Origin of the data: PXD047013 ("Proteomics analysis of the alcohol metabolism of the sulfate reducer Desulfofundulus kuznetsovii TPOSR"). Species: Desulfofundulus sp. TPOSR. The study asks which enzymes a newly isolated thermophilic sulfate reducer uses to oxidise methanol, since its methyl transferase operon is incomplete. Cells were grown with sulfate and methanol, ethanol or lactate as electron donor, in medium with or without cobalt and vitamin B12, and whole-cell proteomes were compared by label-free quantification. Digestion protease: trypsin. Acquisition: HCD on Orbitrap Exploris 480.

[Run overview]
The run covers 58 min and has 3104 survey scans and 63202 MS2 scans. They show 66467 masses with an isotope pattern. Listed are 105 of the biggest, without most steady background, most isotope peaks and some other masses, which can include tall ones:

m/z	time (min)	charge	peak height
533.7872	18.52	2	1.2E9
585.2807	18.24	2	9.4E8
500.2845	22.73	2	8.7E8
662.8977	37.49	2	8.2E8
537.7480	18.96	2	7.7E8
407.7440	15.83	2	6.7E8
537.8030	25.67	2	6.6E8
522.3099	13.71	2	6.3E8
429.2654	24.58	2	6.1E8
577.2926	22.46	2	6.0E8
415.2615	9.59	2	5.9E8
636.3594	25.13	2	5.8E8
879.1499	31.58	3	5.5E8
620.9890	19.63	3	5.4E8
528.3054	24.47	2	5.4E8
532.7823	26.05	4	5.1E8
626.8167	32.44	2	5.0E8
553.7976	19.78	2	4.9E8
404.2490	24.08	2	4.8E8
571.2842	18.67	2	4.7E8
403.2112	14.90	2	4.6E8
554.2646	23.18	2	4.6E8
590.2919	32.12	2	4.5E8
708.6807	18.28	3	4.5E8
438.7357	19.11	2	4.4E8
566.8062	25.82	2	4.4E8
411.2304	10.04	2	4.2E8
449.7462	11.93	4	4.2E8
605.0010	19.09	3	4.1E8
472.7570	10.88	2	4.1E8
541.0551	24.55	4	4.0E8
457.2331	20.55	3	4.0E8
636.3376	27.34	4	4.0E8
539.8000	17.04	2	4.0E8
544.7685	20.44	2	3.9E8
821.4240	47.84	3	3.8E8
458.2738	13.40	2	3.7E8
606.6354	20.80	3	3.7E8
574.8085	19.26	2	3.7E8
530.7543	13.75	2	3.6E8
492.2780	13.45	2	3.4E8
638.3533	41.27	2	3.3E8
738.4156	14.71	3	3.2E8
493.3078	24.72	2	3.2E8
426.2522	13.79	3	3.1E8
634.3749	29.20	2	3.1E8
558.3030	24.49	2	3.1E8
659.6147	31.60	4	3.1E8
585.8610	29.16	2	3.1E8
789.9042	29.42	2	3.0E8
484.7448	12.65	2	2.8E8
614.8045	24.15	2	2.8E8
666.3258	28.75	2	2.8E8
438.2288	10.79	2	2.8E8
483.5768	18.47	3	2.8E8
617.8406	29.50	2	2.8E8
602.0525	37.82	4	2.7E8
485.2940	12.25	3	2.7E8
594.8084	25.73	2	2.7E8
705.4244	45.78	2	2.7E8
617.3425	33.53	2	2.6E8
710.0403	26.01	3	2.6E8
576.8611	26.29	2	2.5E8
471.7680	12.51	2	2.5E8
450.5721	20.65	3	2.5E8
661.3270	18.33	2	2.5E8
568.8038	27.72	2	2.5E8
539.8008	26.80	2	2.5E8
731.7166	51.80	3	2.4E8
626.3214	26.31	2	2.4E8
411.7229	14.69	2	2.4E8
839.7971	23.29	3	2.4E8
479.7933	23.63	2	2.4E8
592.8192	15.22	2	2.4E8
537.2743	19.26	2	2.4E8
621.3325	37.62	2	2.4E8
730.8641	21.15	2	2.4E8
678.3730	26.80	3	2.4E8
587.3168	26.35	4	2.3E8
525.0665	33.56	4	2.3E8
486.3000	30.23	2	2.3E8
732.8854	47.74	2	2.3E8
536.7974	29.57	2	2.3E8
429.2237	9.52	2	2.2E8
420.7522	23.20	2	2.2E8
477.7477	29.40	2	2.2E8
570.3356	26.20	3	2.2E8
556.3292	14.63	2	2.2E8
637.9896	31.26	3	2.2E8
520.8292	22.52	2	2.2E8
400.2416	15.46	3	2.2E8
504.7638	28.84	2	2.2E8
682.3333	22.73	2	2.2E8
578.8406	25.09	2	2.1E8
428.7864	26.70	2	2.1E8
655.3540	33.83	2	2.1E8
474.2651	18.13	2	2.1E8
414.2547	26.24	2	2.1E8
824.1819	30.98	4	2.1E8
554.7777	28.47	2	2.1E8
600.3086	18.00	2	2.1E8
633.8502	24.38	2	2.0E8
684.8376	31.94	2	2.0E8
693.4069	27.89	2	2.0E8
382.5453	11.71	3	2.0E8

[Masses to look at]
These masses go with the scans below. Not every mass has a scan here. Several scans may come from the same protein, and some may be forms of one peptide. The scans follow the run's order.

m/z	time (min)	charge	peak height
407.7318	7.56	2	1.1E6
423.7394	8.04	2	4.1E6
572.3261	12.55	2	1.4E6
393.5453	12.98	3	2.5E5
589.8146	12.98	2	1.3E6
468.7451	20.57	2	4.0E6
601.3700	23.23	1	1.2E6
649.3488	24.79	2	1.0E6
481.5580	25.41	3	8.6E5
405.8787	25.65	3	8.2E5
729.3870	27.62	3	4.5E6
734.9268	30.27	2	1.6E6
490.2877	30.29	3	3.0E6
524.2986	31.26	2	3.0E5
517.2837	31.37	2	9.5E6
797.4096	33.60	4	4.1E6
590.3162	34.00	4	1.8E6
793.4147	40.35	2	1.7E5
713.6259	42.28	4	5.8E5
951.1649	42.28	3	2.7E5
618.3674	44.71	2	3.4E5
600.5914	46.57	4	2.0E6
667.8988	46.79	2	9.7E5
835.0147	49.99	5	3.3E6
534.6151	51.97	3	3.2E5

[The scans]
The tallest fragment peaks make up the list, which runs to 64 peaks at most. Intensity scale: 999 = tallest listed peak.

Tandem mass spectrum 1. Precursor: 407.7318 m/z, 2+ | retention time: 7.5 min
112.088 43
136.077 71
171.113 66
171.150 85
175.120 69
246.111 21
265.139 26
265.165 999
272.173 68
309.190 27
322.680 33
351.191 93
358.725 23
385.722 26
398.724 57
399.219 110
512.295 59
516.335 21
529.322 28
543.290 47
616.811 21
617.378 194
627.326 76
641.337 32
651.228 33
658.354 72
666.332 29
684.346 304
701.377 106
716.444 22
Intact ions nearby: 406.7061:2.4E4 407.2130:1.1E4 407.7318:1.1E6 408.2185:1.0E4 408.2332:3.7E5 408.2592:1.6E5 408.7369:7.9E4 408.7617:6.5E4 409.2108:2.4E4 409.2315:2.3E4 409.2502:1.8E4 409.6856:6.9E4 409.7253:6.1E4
Matched peaks: 175.120 y1 +R, 272.173 y2 +P, 529.322 y4 +TR, 265.165 y4++, 322.680 y5++ +D, 701.377 y6 +G, 351.191 y6++, 171.113 b2 +LG, 543.290 b5 +DTR, 512.295 y4-NH3, 627.326 y5-NH3, 684.346 y6-NH3, 398.724 precursor-H2O++, 399.219 precursor-NH3++, 112.088 Imm-R-NH3
Possible peptides: {"LGDTRPR": "95%"}
Protein: Transcriptional regulator containing PAS, AAA-type ATPase, and DNA-binding Fis domains (SAMN02745219_03001, A0A1M6KYL2, Desulfofundulus thermosubterraneus)

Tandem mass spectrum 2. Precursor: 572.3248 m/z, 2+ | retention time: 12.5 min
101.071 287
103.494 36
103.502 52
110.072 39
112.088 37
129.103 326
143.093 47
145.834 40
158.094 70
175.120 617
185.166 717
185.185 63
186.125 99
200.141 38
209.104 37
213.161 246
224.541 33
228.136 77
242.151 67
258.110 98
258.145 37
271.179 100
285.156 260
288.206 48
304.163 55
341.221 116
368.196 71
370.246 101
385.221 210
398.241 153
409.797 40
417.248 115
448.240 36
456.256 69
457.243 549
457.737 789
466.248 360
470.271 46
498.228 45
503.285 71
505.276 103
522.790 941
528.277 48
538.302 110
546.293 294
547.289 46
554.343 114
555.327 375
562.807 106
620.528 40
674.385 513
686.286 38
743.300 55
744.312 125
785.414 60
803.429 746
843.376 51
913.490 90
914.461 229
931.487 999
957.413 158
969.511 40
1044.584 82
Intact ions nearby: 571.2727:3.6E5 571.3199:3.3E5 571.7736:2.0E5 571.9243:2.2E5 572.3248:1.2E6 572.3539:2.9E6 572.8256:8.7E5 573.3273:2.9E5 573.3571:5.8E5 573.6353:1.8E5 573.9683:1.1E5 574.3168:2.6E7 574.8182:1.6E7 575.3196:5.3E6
Matched peaks: 175.120 y1 +R, 304.163 y2 +E, 417.248 y3 +I, 546.293 y4 +E, 674.385 y5 +K, 803.429 y6 +E, 931.487 y7 +Q, 466.248 y7++, 1044.584 y8 +L, 522.790 y8++, 213.161 b2 +VL, 341.221 b3 +Q, 158.094 y1-NH3, 528.277 y4-H2O, 785.414 y6-H2O, 914.461 y7-NH3, 457.243 y7-H2O++, 457.737 y7-NH3++, 185.166 a2, 242.151 int(LQ), 258.110 int(QE), 258.145 int(EK), 101.071 Imm-Q, 112.088 Imm-R-NH3
Possible peptides: {"VLQEKEIER": "99%"}
Protein: Transcriptional regulator containing PAS, AAA-type ATPase, and DNA-binding Fis domains (SAMN02745219_03001, A0A1M6KYL2, Desulfofundulus thermosubterraneus)

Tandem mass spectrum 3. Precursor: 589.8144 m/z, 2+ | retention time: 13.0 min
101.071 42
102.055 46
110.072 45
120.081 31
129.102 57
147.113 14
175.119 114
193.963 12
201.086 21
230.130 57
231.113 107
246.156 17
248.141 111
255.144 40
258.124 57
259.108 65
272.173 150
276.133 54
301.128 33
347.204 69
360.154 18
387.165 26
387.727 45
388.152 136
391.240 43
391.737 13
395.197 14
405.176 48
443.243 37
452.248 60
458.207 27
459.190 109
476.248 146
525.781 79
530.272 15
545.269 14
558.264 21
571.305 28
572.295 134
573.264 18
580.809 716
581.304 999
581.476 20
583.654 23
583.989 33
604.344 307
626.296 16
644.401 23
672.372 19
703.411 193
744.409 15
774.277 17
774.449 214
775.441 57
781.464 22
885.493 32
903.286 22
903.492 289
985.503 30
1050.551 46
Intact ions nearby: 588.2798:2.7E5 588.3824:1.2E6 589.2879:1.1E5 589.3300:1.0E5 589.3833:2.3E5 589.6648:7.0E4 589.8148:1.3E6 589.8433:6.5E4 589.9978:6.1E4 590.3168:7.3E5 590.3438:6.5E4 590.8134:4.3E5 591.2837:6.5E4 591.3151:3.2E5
Matched peaks: 175.119 y1 +R, 246.156 y2 +A, 347.204 y3 +T, 476.248 y4 +E, 604.344 y5 +K, 703.411 y6 +V, 774.449 y7 +A, 387.727 y7++, 903.492 y8 +E, 452.248 y8++, 1050.551 y9 +F, 525.781 y9++, 276.133 b2 +QF, 405.176 b3 +E, 885.493 y8-H2O, 443.243 y8-H2O++, 258.124 b2-H2O, 259.108 b2-NH3, 387.165 b3-H2O, 388.152 b3-NH3, 458.207 b4-H2O, 459.190 b4-NH3, 558.264 b5-NH3, 101.071 a1, 248.141 a2, 580.809 precursor-H2O++, 581.304 precursor-NH3++, 201.086 int(EA), 102.055 Imm-E, 120.081 Imm-F
Possible peptides: {"QFEAVKETAR": "99%"}
Protein: Transcriptional regulator containing PAS, AAA-type ATPase, and DNA-binding Fis domains (SAMN02745219_03001, A0A1M6KYL2, Desulfofundulus thermosubterraneus)

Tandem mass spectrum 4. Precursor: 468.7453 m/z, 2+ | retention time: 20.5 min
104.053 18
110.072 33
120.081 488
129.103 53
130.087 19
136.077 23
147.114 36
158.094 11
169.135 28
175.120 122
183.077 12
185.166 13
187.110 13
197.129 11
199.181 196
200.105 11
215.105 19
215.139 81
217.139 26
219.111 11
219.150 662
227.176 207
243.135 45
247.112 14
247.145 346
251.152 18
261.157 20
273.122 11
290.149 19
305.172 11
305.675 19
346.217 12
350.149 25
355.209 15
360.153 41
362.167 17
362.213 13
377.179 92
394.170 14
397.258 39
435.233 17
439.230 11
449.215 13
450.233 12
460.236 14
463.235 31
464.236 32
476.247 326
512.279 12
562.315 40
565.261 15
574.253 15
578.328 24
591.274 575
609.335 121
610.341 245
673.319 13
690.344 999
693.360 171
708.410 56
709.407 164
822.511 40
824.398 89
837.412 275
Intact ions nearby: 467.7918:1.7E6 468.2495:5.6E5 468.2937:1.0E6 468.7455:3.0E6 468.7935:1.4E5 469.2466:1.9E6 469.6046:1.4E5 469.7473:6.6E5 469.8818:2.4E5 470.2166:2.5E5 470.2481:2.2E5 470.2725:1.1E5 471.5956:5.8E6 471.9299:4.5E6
Matched peaks: 175.120 y1 +R, 290.149 y2 +D, 377.179 y3 +S, 476.247 y4 +V, 591.274 y5 +D, 690.344 y6 +V, 837.412 y7 +F, 247.145 b2 +VF, 346.217 b3 +V, 158.094 y1-NH3, 273.122 y2-NH3, 360.153 y3-NH3, 574.253 y5-NH3, 673.319 y6-NH3, 219.150 a2, 460.236 precursor-NH3++, 187.110 int(VS), 215.105 int(VD), 120.081 Imm-F
Possible peptides: {"VFVDVSDR": "99%"}
Protein: ATP-dependent 6-phosphofructokinase (pfkA, A0A1M6DFJ2, Desulfofundulus thermosubterraneus)

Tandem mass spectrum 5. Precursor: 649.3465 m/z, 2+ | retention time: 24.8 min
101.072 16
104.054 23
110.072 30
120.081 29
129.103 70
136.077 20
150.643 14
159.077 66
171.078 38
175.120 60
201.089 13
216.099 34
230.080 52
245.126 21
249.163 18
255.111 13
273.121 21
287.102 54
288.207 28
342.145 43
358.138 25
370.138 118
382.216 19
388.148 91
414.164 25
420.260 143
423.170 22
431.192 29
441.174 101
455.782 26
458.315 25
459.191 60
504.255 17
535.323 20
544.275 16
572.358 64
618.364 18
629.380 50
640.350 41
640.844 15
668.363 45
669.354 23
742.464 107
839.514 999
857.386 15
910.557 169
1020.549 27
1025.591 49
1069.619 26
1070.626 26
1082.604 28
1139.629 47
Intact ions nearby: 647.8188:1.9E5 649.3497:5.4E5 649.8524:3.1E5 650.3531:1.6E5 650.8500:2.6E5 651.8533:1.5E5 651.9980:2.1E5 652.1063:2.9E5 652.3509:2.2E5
Matched peaks: 175.120 y1 +R, 288.207 y2 +I, 458.315 y4 +AV, 572.358 y5 +N, 742.464 y7 +GL, 839.514 y8 +P, 420.260 y8++, 910.557 y9 +A, 455.782 y9++, 1025.591 y10 +D, 1082.604 y11 +G, 1139.629 y12 +G, 159.077 b2 +TG, 216.099 b3 +G, 273.121 b4 +G, 388.148 b5 +D, 459.191 b6 +A, 255.111 b4-H2O, 370.138 b5-H2O, 441.174 b6-H2O, 245.126 a4, 431.192 a6, 640.350 precursor-H2O++, 640.844 precursor-NH3++, 230.080 int(GGD), 287.102 int(GGGD)
Possible peptides: {"TGGGDAPGLNAVIR": "99%"}
Protein: ATP-dependent 6-phosphofructokinase (pfkA, A0A1M6DFJ2, Desulfofundulus thermosubterraneus)

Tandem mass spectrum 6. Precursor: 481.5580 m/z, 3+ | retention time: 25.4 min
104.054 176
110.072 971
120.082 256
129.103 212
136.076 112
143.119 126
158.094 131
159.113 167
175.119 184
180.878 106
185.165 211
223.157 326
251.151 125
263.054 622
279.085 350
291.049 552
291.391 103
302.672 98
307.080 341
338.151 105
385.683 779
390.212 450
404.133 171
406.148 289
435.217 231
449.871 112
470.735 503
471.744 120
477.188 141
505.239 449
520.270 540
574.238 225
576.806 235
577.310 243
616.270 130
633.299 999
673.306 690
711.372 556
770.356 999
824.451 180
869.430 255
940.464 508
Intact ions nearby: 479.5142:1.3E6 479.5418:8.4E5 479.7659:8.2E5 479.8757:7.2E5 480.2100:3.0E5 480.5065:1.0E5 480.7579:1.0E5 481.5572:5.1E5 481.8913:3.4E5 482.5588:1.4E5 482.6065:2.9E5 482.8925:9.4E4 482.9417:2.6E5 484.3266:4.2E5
Matched peaks: none
Possible peptides: no peptide assigned

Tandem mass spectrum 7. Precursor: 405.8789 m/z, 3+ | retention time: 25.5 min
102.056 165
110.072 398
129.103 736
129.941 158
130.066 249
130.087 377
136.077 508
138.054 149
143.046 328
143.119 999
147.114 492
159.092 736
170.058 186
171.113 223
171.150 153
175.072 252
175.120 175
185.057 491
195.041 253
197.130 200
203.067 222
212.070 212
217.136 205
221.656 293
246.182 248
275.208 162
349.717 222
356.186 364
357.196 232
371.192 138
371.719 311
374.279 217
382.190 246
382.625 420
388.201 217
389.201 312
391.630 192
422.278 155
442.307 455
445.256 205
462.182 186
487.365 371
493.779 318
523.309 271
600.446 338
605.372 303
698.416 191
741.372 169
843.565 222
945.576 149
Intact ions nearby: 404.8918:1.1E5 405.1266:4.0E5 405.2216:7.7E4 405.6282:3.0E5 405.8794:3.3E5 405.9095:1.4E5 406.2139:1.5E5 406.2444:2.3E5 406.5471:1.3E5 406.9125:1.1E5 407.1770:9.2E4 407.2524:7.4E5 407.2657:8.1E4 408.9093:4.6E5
Matched peaks: 147.114 y1 +K, 246.182 y2 +V, 442.307 y4 +PV, 221.656 y4++, 605.372 y5 +Y, 371.719 y6++ +H, 445.256 y7++ +F, 493.779 y8++ +P, 129.103 y1-H2O, 130.087 y1-NH3, 212.070 b2-H2O, 382.190 int(PFH), 110.072 Imm-H, 136.077 Imm-Y
Possible peptides: {"DNPFHYPVVK": "99%"}
Protein: ATP-dependent 6-phosphofructokinase (pfkA, A0A1M6DFJ2, Desulfofundulus thermosubterraneus)

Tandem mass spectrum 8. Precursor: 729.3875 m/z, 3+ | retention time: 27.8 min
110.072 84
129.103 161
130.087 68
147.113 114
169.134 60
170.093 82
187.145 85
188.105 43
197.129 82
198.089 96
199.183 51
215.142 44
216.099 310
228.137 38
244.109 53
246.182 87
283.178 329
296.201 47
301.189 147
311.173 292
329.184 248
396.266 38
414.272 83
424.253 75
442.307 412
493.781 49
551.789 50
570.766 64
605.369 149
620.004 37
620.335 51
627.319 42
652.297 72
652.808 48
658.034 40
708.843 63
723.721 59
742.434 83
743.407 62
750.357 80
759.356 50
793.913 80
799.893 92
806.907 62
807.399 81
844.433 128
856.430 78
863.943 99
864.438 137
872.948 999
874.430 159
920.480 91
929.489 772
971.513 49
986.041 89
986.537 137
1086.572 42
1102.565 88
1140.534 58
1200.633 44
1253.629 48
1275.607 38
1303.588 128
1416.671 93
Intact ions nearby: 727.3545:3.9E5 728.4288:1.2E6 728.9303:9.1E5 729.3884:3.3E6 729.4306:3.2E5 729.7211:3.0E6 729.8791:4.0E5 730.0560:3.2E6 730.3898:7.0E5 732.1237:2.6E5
Compared with scan 7, this peptide measures about 970.53 Da heavier. The peaks in common include that scan's y1, y2, y4, y5 and y8++.
Matched peaks: 147.113 y1 +K, 246.182 y2 +V, 442.307 y4 +PV, 605.369 y5 +Y, 742.434 y6 +H, 986.537 y8 +PF, 493.781 y8++, 793.913 y13++, 844.433 y14++ +T, 872.948 y15++ +G, 929.489 y16++ +L, 986.041 y17++ +I, 216.099 b3 +GGT, 329.184 b4 +I, 1086.572 b11, 129.103 y1-H2O, 130.087 y1-NH3, 863.943 y15-H2O++, 864.438 y15-NH3++, 920.480 y16-H2O++, 198.089 b3-H2O, 311.173 b4-H2O, 424.253 b5-H2O, 188.105 a3, 301.189 a4, 723.721 precursor-NH3+++, 169.134 int(PV-CO), 187.145 int(TI-CO), 197.129 int(PV), 215.142 int(TI), 296.201 int(PVV), 110.072 Imm-H
Possible peptides: {"GGTILGTTNRDNPFHYPVVK": "99%"}
Protein: ATP-dependent 6-phosphofructokinase (pfkA, A0A1M6DFJ2, Desulfofundulus thermosubterraneus)

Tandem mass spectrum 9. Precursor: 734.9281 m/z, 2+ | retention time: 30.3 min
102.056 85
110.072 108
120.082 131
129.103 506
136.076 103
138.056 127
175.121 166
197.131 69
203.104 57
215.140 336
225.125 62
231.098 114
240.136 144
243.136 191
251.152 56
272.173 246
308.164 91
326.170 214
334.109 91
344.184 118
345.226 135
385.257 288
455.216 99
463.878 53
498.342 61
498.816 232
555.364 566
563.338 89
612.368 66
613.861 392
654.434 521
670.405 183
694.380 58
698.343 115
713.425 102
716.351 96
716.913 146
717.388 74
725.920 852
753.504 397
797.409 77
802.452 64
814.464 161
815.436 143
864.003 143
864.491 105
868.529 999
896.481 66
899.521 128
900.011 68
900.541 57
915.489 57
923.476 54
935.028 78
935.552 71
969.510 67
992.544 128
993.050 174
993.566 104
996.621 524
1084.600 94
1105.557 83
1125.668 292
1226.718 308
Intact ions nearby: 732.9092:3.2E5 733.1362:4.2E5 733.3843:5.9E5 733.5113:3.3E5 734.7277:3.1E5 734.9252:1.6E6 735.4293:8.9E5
Matched peaks: 175.121 y1 +R, 272.173 y2 +P, 385.257 y3 +L, 498.342 y4 +I, 555.364 y5 +G, 654.434 y6 +V, 753.504 y7 +V, 868.529 y8 +D, 996.621 y9 +K, 498.816 y9++, 1125.668 y10 +E, 563.338 y10++, 1226.718 y11 +T, 613.861 y11++, 670.405 y12++ +L, 243.136 b2 +EL, 344.184 b3 +T, 716.351 b6 +EKD, 1084.600 b10, 225.125 b2-H2O, 326.170 b3-H2O, 455.216 b4-H2O, 698.343 b6-H2O, 797.409 b7-H2O, 896.481 b8-H2O, 102.056 a1, 215.140 a2, 725.920 precursor-H2O++, 203.104 int(TE-CO), 231.098 int(TE)
Possible peptides: {"ELTEKDVVGILPR": "99%"}
Protein: ATP-dependent 6-phosphofructokinase (pfkA, A0A1M6DFJ2, Desulfofundulus thermosubterraneus)

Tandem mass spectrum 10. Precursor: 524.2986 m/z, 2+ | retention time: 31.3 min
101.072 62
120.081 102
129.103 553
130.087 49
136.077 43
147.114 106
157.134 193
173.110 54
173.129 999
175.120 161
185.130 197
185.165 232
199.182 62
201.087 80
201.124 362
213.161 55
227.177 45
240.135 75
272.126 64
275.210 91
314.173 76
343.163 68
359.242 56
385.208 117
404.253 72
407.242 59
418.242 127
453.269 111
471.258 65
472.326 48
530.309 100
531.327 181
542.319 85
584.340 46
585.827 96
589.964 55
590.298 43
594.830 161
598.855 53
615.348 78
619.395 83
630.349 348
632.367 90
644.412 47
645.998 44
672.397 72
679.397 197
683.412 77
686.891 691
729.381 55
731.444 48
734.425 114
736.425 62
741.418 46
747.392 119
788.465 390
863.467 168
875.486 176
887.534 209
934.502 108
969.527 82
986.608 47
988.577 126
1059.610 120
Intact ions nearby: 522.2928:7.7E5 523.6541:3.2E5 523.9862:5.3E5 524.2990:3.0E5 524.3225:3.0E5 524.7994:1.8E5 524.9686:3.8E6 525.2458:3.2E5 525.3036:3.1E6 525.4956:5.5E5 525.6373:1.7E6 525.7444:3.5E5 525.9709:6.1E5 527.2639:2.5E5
Matched peaks: 175.120 y1 +R, 359.242 y3 +LA, 472.326 y4 +I, 619.395 y5 +F, 734.425 y6 +D, 863.467 y7 +E, 934.502 y8 +A, 185.130 b2 +LA, 314.173 b3 +E, 157.134 a2, 120.081 Imm-F
Possible peptides: {"LAEDFILAR": "90%"}
Protein: Methionine aminopeptidase (map, A0A1M6G9T3, Desulfofundulus thermosubterraneus)

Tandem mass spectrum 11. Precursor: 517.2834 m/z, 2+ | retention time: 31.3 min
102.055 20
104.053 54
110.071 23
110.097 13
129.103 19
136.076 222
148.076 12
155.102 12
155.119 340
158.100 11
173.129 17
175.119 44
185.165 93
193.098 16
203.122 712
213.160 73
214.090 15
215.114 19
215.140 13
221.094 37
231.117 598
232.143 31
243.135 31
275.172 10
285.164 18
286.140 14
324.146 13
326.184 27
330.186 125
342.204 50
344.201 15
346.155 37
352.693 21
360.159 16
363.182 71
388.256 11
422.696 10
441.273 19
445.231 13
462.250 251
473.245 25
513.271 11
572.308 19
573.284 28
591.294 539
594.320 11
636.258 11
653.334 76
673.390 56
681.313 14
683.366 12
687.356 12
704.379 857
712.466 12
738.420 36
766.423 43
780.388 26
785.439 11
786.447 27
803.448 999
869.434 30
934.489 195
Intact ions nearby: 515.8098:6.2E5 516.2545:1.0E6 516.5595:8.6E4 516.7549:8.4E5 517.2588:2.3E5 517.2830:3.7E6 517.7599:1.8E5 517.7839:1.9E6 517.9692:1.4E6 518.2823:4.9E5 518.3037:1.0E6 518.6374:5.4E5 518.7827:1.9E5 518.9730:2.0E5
Matched peaks: 175.119 y1 +R, 232.143 y2 +G, 363.182 y3 +M, 462.250 y4 +V, 591.294 y5 +E, 704.379 y6 +L, 352.693 y6++, 803.448 y7 +V, 934.489 y8 +M, 231.117 b2 +VM, 330.186 b3 +V, 572.308 b5 +LE, 215.114 y2-NH3, 346.155 y3-NH3, 573.284 y5-H2O, 687.356 y6-NH3, 785.439 y7-H2O, 203.122 a2, 185.165 int(VL-CO), 213.160 int(VL), 215.140 int(LE-CO), 243.135 int(LE), 342.204 int(VLE), 344.201 int(MVL), 360.159 int(EVM), 441.273 int(VLEV), 473.245 int(MVLE), 102.055 Imm-E, 104.053 Imm-M
Possible peptides: {"VMVLEVMGR": "99%"}
Protein: ATP-dependent 6-phosphofructokinase (pfkA, A0A1M6DFJ2, Desulfofundulus thermosubterraneus)

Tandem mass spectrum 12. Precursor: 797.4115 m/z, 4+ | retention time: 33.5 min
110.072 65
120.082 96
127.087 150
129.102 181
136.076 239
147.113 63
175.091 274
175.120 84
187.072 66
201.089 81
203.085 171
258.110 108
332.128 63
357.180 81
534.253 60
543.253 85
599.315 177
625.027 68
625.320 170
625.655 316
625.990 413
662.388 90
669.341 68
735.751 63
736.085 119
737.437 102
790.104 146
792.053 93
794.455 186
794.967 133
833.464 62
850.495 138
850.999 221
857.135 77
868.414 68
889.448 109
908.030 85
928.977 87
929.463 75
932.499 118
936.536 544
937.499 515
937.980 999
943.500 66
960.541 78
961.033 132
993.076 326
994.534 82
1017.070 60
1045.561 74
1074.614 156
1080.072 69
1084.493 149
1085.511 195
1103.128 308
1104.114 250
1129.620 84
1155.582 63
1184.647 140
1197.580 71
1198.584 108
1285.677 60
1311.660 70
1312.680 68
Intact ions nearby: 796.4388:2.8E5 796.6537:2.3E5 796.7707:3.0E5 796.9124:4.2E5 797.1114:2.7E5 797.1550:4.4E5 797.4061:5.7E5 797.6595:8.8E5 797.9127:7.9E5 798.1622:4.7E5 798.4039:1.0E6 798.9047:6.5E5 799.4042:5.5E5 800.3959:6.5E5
Matched peaks: 175.120 y1 +R, 737.437 y13++, 794.455 y14++ +N, 850.999 y15++ +L, 908.030 y16++ +N, 936.536 y17++ +G, 993.076 y18++ +L, 662.388 y18+++, 1074.614 y19++ +Y, 1103.128 y20++ +G, 735.751 y20+++, 1184.647 y21++ +Y, 790.104 y21+++, 203.085 b2 +AM, 332.128 b3 +E, 929.463 b26+++, 175.091 a2, 258.110 int(GEA), 110.072 Imm-H, 136.076 Imm-Y, 736.085 y20+++ isotope
Possible peptides: {"AMETGEAEYGYLGNLNGHEVIANRVPLIR": "90%"}
Protein: Transcriptional regulator containing PAS, AAA-type ATPase, and DNA-binding Fis domains (SAMN02745219_03001, A0A1M6KYL2, Desulfofundulus thermosubterraneus)

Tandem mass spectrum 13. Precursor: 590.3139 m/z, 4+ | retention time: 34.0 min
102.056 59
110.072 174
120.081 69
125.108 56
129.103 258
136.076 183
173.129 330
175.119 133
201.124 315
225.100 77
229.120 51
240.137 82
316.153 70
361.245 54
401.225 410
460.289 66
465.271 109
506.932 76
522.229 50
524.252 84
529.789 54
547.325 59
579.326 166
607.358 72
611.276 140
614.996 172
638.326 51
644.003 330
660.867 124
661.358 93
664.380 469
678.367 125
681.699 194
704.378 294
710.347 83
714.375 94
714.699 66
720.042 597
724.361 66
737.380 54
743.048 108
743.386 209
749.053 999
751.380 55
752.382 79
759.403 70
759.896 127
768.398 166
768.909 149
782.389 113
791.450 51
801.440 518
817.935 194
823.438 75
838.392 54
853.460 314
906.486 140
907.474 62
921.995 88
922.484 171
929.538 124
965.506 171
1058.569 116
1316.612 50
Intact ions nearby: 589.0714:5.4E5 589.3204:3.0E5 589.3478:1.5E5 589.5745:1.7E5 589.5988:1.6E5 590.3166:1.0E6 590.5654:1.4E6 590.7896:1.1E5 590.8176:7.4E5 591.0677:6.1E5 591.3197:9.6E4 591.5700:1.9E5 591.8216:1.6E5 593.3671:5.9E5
Matched peaks: 175.119 y1 +R, 460.289 y4 +SVV, 607.358 y5 +F, 664.380 y6 +G, 801.440 y7 +H, 401.225 y7++, 929.538 y8 +K, 465.271 y8++, 1058.569 y9 +E, 529.789 y9++, 579.326 y10++ +V, 660.867 y11++ +Y, 704.378 y12++ +S, 768.398 y13++ +Q, 817.935 y14++ +V, 853.460 y15++ +A, 921.995 y16++ +H, 614.996 y16+++, 965.506 y17++ +S, 644.003 y17+++, 681.699 y18+++ +I, 720.042 y19+++ +D, 749.053 y20+++ +S, 201.124 b2 +LS, 316.153 b3 +D, 724.361 b7, 823.438 b8 +V, 759.403 y13-H2O++, 759.896 y13-NH3++, 173.129 a2, 225.100 int(SH), 229.120 int(DI), 102.056 Imm-E, 110.072 Imm-H, 120.081 Imm-F, 136.076 Imm-Y
Possible peptides: {"LSDISHAVQSYVEKHGFSVVR": "99%"}
Protein: Methionine aminopeptidase (map, A0A1M6G9T3, Desulfofundulus thermosubterraneus)
Probable co-eluting peptide: GSEDIMWTIK, 2+, precursor 590.29. Ions: 361.245 y3, 547.325 y4, 678.367 y5, 791.450 y6

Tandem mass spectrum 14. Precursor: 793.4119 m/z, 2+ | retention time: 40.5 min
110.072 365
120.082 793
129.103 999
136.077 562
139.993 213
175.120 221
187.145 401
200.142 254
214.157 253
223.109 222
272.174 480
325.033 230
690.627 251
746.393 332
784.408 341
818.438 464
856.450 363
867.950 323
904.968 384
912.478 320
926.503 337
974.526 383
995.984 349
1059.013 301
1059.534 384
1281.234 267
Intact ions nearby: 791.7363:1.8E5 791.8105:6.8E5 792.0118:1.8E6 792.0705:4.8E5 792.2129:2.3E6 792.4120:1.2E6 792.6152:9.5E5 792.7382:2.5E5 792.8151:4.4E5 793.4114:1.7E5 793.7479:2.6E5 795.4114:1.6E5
Matched peaks: none
Possible peptides: none found

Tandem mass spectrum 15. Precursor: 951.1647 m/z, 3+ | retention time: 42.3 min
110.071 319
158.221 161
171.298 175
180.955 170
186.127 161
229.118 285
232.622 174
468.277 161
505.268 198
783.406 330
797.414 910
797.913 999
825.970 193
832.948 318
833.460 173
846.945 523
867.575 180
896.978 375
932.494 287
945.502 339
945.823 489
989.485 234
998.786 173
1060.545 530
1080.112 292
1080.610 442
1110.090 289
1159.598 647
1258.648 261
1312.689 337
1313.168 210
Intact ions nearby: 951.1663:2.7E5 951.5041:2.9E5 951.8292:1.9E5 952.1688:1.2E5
Matched peaks: 505.268 y5, 989.485 y9, 1060.545 y10 +A, 1159.598 y11 +V, 1258.648 y12 +V, 783.406 y15++ +IGH, 896.978 y18++ +LGG, 1080.112 y21++ +PIR, 229.118 b2 +VE, 797.414 b15++, 846.945 b16++ +V, 110.071 Imm-H, 797.913 b15++ isotope, 1080.610 y21++ isotope
Possible peptides: {"VEDSFDPIRLGGIGHVVAQQVEEATGK": "90%"}
Protein: ATP-dependent 6-phosphofructokinase (pfkA, A0A1M6DFJ2, Desulfofundulus thermosubterraneus)

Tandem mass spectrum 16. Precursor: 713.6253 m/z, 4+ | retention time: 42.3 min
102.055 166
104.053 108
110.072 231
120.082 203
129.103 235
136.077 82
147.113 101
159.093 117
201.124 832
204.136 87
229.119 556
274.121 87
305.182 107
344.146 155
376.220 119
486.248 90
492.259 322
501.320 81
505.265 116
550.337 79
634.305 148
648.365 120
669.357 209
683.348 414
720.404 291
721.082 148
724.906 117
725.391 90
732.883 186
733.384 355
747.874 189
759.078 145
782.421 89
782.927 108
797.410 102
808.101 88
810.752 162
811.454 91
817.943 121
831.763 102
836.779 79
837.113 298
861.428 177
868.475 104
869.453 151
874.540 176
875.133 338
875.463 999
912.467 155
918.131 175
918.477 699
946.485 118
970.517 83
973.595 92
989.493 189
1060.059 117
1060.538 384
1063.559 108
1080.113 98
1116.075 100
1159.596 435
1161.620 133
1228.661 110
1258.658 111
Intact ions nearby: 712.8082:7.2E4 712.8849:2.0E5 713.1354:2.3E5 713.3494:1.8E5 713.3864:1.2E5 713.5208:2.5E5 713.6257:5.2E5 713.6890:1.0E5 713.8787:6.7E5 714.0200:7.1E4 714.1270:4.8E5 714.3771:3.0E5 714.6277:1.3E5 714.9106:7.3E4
Same neutral mass as scan 15, in a different charge state and at about the same time. Recurring here: that scan's b2, b15++, y5, y9, y10, y11, y12 and y21++.
Matched peaks: 147.113 y1 +K, 204.136 y2 +G, 305.182 y3 +T, 376.220 y4 +A, 505.265 y5 +E, 634.305 y6 +E, 733.384 y7 +V, 861.428 y8 +Q, 989.493 y9 +Q, 1060.538 y10 +A, 1159.596 y11 +V, 1258.658 y12 +V, 1080.113 y21++, 720.404 y21+++, 836.779 y24+++ +SFD, 875.133 y25+++ +D, 918.131 y26+++ +E, 229.119 b2 +VE, 344.146 b3 +D, 797.410 b15++, 1060.059 b20++, 129.103 y1-H2O, 486.248 y9-H2O++, 201.124 a2, 102.055 Imm-E, 110.072 Imm-H, 120.082 Imm-F, 875.463 y25+++ isotope
Possible peptides: {"VEDSFDPIRLGGIGHVVAQQVEEATGK": "99%"}
Protein: ATP-dependent 6-phosphofructokinase (pfkA, A0A1M6DFJ2, Desulfofundulus thermosubterraneus)

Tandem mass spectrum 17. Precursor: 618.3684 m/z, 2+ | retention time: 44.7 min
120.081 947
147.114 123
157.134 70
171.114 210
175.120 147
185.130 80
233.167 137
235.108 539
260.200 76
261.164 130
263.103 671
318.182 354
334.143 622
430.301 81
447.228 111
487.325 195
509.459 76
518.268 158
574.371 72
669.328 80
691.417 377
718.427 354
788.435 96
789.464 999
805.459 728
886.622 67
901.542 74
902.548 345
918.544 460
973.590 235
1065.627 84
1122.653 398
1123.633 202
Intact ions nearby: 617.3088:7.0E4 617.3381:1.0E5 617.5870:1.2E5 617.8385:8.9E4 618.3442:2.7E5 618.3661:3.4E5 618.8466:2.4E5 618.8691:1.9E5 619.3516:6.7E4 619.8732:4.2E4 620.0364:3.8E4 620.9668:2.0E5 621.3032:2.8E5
Matched peaks: 147.114 y1 +K, 260.200 y2 +I, 430.301 y4 +GL, 487.325 y5 +G, 691.417 y7 +GF, 805.459 y8 +N, 918.544 y9 +L, 1065.627 y10 +F, 1122.653 y11 +G, 171.114 b2 +IG, 318.182 b3 +F, 788.435 y8-NH3, 120.081 Imm-F
Possible peptides: {"IGFLNGFGGLIK": "90%"}
Protein: ATP-dependent 6-phosphofructokinase (pfkA, A0A1M6DFJ2, Desulfofundulus thermosubterraneus)

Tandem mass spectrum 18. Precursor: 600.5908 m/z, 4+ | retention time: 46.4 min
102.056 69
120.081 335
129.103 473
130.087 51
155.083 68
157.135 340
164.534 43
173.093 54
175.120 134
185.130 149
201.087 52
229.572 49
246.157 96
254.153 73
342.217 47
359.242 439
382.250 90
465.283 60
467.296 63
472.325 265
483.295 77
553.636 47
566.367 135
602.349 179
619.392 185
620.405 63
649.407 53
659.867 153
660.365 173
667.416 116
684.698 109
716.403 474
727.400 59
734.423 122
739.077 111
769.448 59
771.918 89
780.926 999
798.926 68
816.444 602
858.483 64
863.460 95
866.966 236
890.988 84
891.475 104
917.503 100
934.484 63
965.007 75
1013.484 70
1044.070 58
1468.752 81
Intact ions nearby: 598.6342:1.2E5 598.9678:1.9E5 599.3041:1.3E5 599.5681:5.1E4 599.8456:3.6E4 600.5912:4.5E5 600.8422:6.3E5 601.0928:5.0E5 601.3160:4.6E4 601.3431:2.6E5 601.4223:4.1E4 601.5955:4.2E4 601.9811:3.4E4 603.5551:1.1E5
Against scan 10, this peptide measures about 1351.75 Da heavier. Recurring here: scan 10's y1, y3, y4, y5, y6 and y7.
Matched peaks: 175.120 y1 +R, 246.157 y2 +A, 359.242 y3 +L, 472.325 y4 +I, 619.392 y5 +F, 734.423 y6 +D, 863.460 y7 +E, 602.349 y10++ +RLA, 659.867 y11++ +D, 716.403 y12++ +L, 780.926 y13++ +E, 816.444 y14++ +A, 866.966 y15++ +T, 917.503 y16++ +T, 1044.070 y19++ +PGV, 739.077 y20+++ +K, 185.130 b2 +AI, 467.296 b5 +KPG, 566.367 b6 +V, 667.416 b7 +T, 890.988 b17++, 342.217 y3-NH3, 771.918 y13-H2O++, 649.407 b7-H2O, 157.135 a2, 155.083 int(PG), 173.093 int(TA), 201.087 int(AE), 254.153 int(PGV), 102.056 Imm-E, 120.081 Imm-F, 660.365 y11++ isotope
Possible peptides: {"AIKPGVTTAELDRLAEDFILAR": "99%"}
Protein: Methionine aminopeptidase (map, A0A1M6G9T3, Desulfofundulus thermosubterraneus)

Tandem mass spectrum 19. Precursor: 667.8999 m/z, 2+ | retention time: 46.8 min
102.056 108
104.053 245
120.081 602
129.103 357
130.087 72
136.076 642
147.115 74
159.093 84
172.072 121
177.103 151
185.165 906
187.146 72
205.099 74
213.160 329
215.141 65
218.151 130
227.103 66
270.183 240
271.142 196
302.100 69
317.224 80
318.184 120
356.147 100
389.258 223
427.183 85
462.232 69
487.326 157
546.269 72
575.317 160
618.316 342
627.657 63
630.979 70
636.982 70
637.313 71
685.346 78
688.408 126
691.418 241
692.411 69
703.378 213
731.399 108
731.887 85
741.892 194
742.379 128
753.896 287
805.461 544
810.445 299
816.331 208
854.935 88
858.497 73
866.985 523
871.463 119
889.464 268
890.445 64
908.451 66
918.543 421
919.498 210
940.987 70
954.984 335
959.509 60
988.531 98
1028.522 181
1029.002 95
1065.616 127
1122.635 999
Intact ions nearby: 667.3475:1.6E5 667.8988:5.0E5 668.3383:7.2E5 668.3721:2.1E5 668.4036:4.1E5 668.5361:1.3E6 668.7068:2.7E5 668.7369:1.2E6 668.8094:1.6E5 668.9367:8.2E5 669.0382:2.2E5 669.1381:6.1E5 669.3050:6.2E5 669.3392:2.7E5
Relative to scan 17, the neutral mass is about 99.06 Da heavier. Shared peaks include that scan's y1, y5, y7, y8, y9, y10 and y11. Moved by the same mass: that scan's b2 to 270.183 (b3 here).
Matched peaks: 147.115 y1 +K, 487.326 y5, 691.418 y7 +GF, 805.461 y8 +N, 918.543 y9 +L, 1065.616 y10 +F, 1122.635 y11 +G, 213.160 b2 +VI, 270.183 b3 +G, 129.103 y1-H2O, 130.087 y1-NH3, 185.165 a2, 318.184 int(IGF), 120.081 Imm-F
Possible peptides: {"VIGFLNGFGGLIK": "99%"}
Protein: ATP-dependent 6-phosphofructokinase (pfkA, A0A1M6DFJ2, Desulfofundulus thermosubterraneus)

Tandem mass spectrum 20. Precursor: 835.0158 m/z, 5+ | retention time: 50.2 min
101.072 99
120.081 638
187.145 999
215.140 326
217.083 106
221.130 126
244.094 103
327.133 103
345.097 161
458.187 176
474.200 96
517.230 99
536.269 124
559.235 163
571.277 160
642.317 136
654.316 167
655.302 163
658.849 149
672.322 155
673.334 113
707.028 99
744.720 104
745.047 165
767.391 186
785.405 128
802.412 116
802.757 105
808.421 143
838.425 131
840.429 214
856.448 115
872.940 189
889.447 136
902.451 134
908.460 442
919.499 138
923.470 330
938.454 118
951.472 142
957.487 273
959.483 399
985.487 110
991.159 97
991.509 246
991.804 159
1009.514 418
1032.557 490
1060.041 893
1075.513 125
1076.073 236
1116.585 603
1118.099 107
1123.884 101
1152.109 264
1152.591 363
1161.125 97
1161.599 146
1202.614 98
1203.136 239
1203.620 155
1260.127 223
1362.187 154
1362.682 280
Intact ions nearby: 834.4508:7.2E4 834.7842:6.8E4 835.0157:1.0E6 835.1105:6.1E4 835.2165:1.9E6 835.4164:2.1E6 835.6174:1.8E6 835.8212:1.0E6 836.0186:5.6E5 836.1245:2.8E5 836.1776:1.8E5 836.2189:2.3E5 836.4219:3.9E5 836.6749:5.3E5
Matched peaks: 536.269 y4, 938.454 y8, 1075.513 y9 +H, 658.849 y11++ +KL, 808.421 y14++ +ALD, 872.940 y15++ +E, 923.470 y16++ +T, 1009.514 y18++ +TA, 673.334 y18+++, 1060.041 y19++ +T, 707.028 y19+++, 1116.585 y20++ +L, 744.720 y20+++, 1152.109 y21++ +A, 1202.614 y22++ +T, 1260.127 y23++ +D, 840.429 y23+++, 889.447 y24+++ +F, 1362.187 y25++ +G, 908.460 y25+++, 991.159 y27+++ +TF, 215.140 b2 +TI, 559.235 b5 +DND, 672.322 b6 +L, 785.405 b7 +L, 856.448 b8 +A, 957.487 b9 +T, 654.316 b6-H2O, 655.302 b6-NH3, 767.391 b7-H2O, 838.425 b8-H2O, 187.145 a2, 217.083 int(TD), 244.094 int(DQ), 458.187 int(IDND), 101.072 Imm-Q, 120.081 Imm-F, 1362.682 y25++ isotope
Possible peptides: {"TIDNDLLATDQTFGFDTALTTATEALDKLHTTAESHHR": "99%"}
Protein: ATP-dependent 6-phosphofructokinase (pfkA, A0A1M6DFJ2, Desulfofundulus thermosubterraneus)

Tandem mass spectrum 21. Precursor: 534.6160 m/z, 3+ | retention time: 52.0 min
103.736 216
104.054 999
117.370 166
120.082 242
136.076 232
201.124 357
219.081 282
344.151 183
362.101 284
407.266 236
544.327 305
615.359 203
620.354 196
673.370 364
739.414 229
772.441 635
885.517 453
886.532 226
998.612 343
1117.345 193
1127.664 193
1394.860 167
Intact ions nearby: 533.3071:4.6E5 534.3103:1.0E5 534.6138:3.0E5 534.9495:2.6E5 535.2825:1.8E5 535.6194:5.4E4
Matched peaks: 407.266 y3 +FIK, 544.327 y4 +H, 673.370 y5 +E, 772.441 y6 +V, 885.517 y7 +L, 998.612 y8 +L, 1127.664 y9 +E, 362.101 b3 +MDD, 219.081 a2, 104.054 Imm-M, 120.082 Imm-F
Possible peptides: {"MDDLELLVEHFIK": "99%"}
Protein: Transcriptional regulator containing PAS, AAA-type ATPase, and DNA-binding Fis domains (SAMN02745219_03001, A0A1M6KYL2, Desulfofundulus thermosubterraneus)

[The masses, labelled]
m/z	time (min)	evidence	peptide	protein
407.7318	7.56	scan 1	LGDTRPR	Transcriptional regulator containing PAS, AAA-type ATPase, and DNA-binding Fis domains (A0A1M6KYL2)
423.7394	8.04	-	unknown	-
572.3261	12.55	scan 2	VLQEKEIER	Transcriptional regulator containing PAS, AAA-type ATPase, and DNA-binding Fis domains (A0A1M6KYL2)
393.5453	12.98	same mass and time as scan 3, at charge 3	QFEAVKETAR	Transcriptional regulator containing PAS, AAA-type ATPase, and DNA-binding Fis domains (A0A1M6KYL2)
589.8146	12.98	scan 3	QFEAVKETAR	Transcriptional regulator containing PAS, AAA-type ATPase, and DNA-binding Fis domains (A0A1M6KYL2)
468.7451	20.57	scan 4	VFVDVSDR	pfkA
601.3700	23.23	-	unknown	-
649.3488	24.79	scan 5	TGGGDAPGLNAVIR	pfkA
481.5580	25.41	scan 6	unknown	-
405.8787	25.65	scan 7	DNPFHYPVVK	pfkA
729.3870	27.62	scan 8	GGTILGTTNRDNPFHYPVVK	pfkA
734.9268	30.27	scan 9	ELTEKDVVGILPR	pfkA
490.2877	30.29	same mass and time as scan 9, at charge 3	ELTEKDVVGILPR	pfkA
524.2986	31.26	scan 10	LAEDFILAR	map
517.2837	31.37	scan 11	VMVLEVMGR	pfkA
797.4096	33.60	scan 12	AMETGEAEYGYLGNLNGHEVIANRVPLIR	Transcriptional regulator containing PAS, AAA-type ATPase, and DNA-binding Fis domains (A0A1M6KYL2)
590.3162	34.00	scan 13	LSDISHAVQSYVEKHGFSVVR	map
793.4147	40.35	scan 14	unknown	-
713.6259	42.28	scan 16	VEDSFDPIRLGGIGHVVAQQVEEATGK	pfkA
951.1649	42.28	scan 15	VEDSFDPIRLGGIGHVVAQQVEEATGK	pfkA
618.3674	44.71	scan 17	IGFLNGFGGLIK	pfkA
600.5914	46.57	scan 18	AIKPGVTTAELDRLAEDFILAR	map
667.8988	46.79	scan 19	VIGFLNGFGGLIK	pfkA
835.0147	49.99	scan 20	TIDNDLLATDQTFGFDTALTTATEALDKLHTTAESHHR	pfkA
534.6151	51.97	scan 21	MDDLELLVEHFIK	Transcriptional regulator containing PAS, AAA-type ATPase, and DNA-binding Fis domains (A0A1M6KYL2)

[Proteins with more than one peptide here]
- Scans 1, 2, 3, 12 and 21: 5 peptides of Transcriptional regulator containing PAS, AAA-type ATPase, and DNA-binding Fis domains (SAMN02745219_03001, A0A1M6KYL2, Desulfofundulus thermosubterraneus). These scans cover residues 193-221, 280-289, 390-405 and 450-462 of its 584 residues.
- Scans 4, 5, 7, 8, 9, 11, 15, 16, 17, 19 and 20: 10 peptides of ATP-dependent 6-phosphofructokinase (pfkA, A0A1M6DFJ2, Desulfofundulus thermosubterraneus). These scans cover residues 14-27, 41-53, 58-90, 95-102, 143-189 and 255-281 of its 366 residues.
- Scans 10, 13 and 18: 3 peptides of Methionine aminopeptidase (map, A0A1M6G9T3, Desulfofundulus thermosubterraneus). These scans cover residues 30-51 and 143-163 of its 248 residues.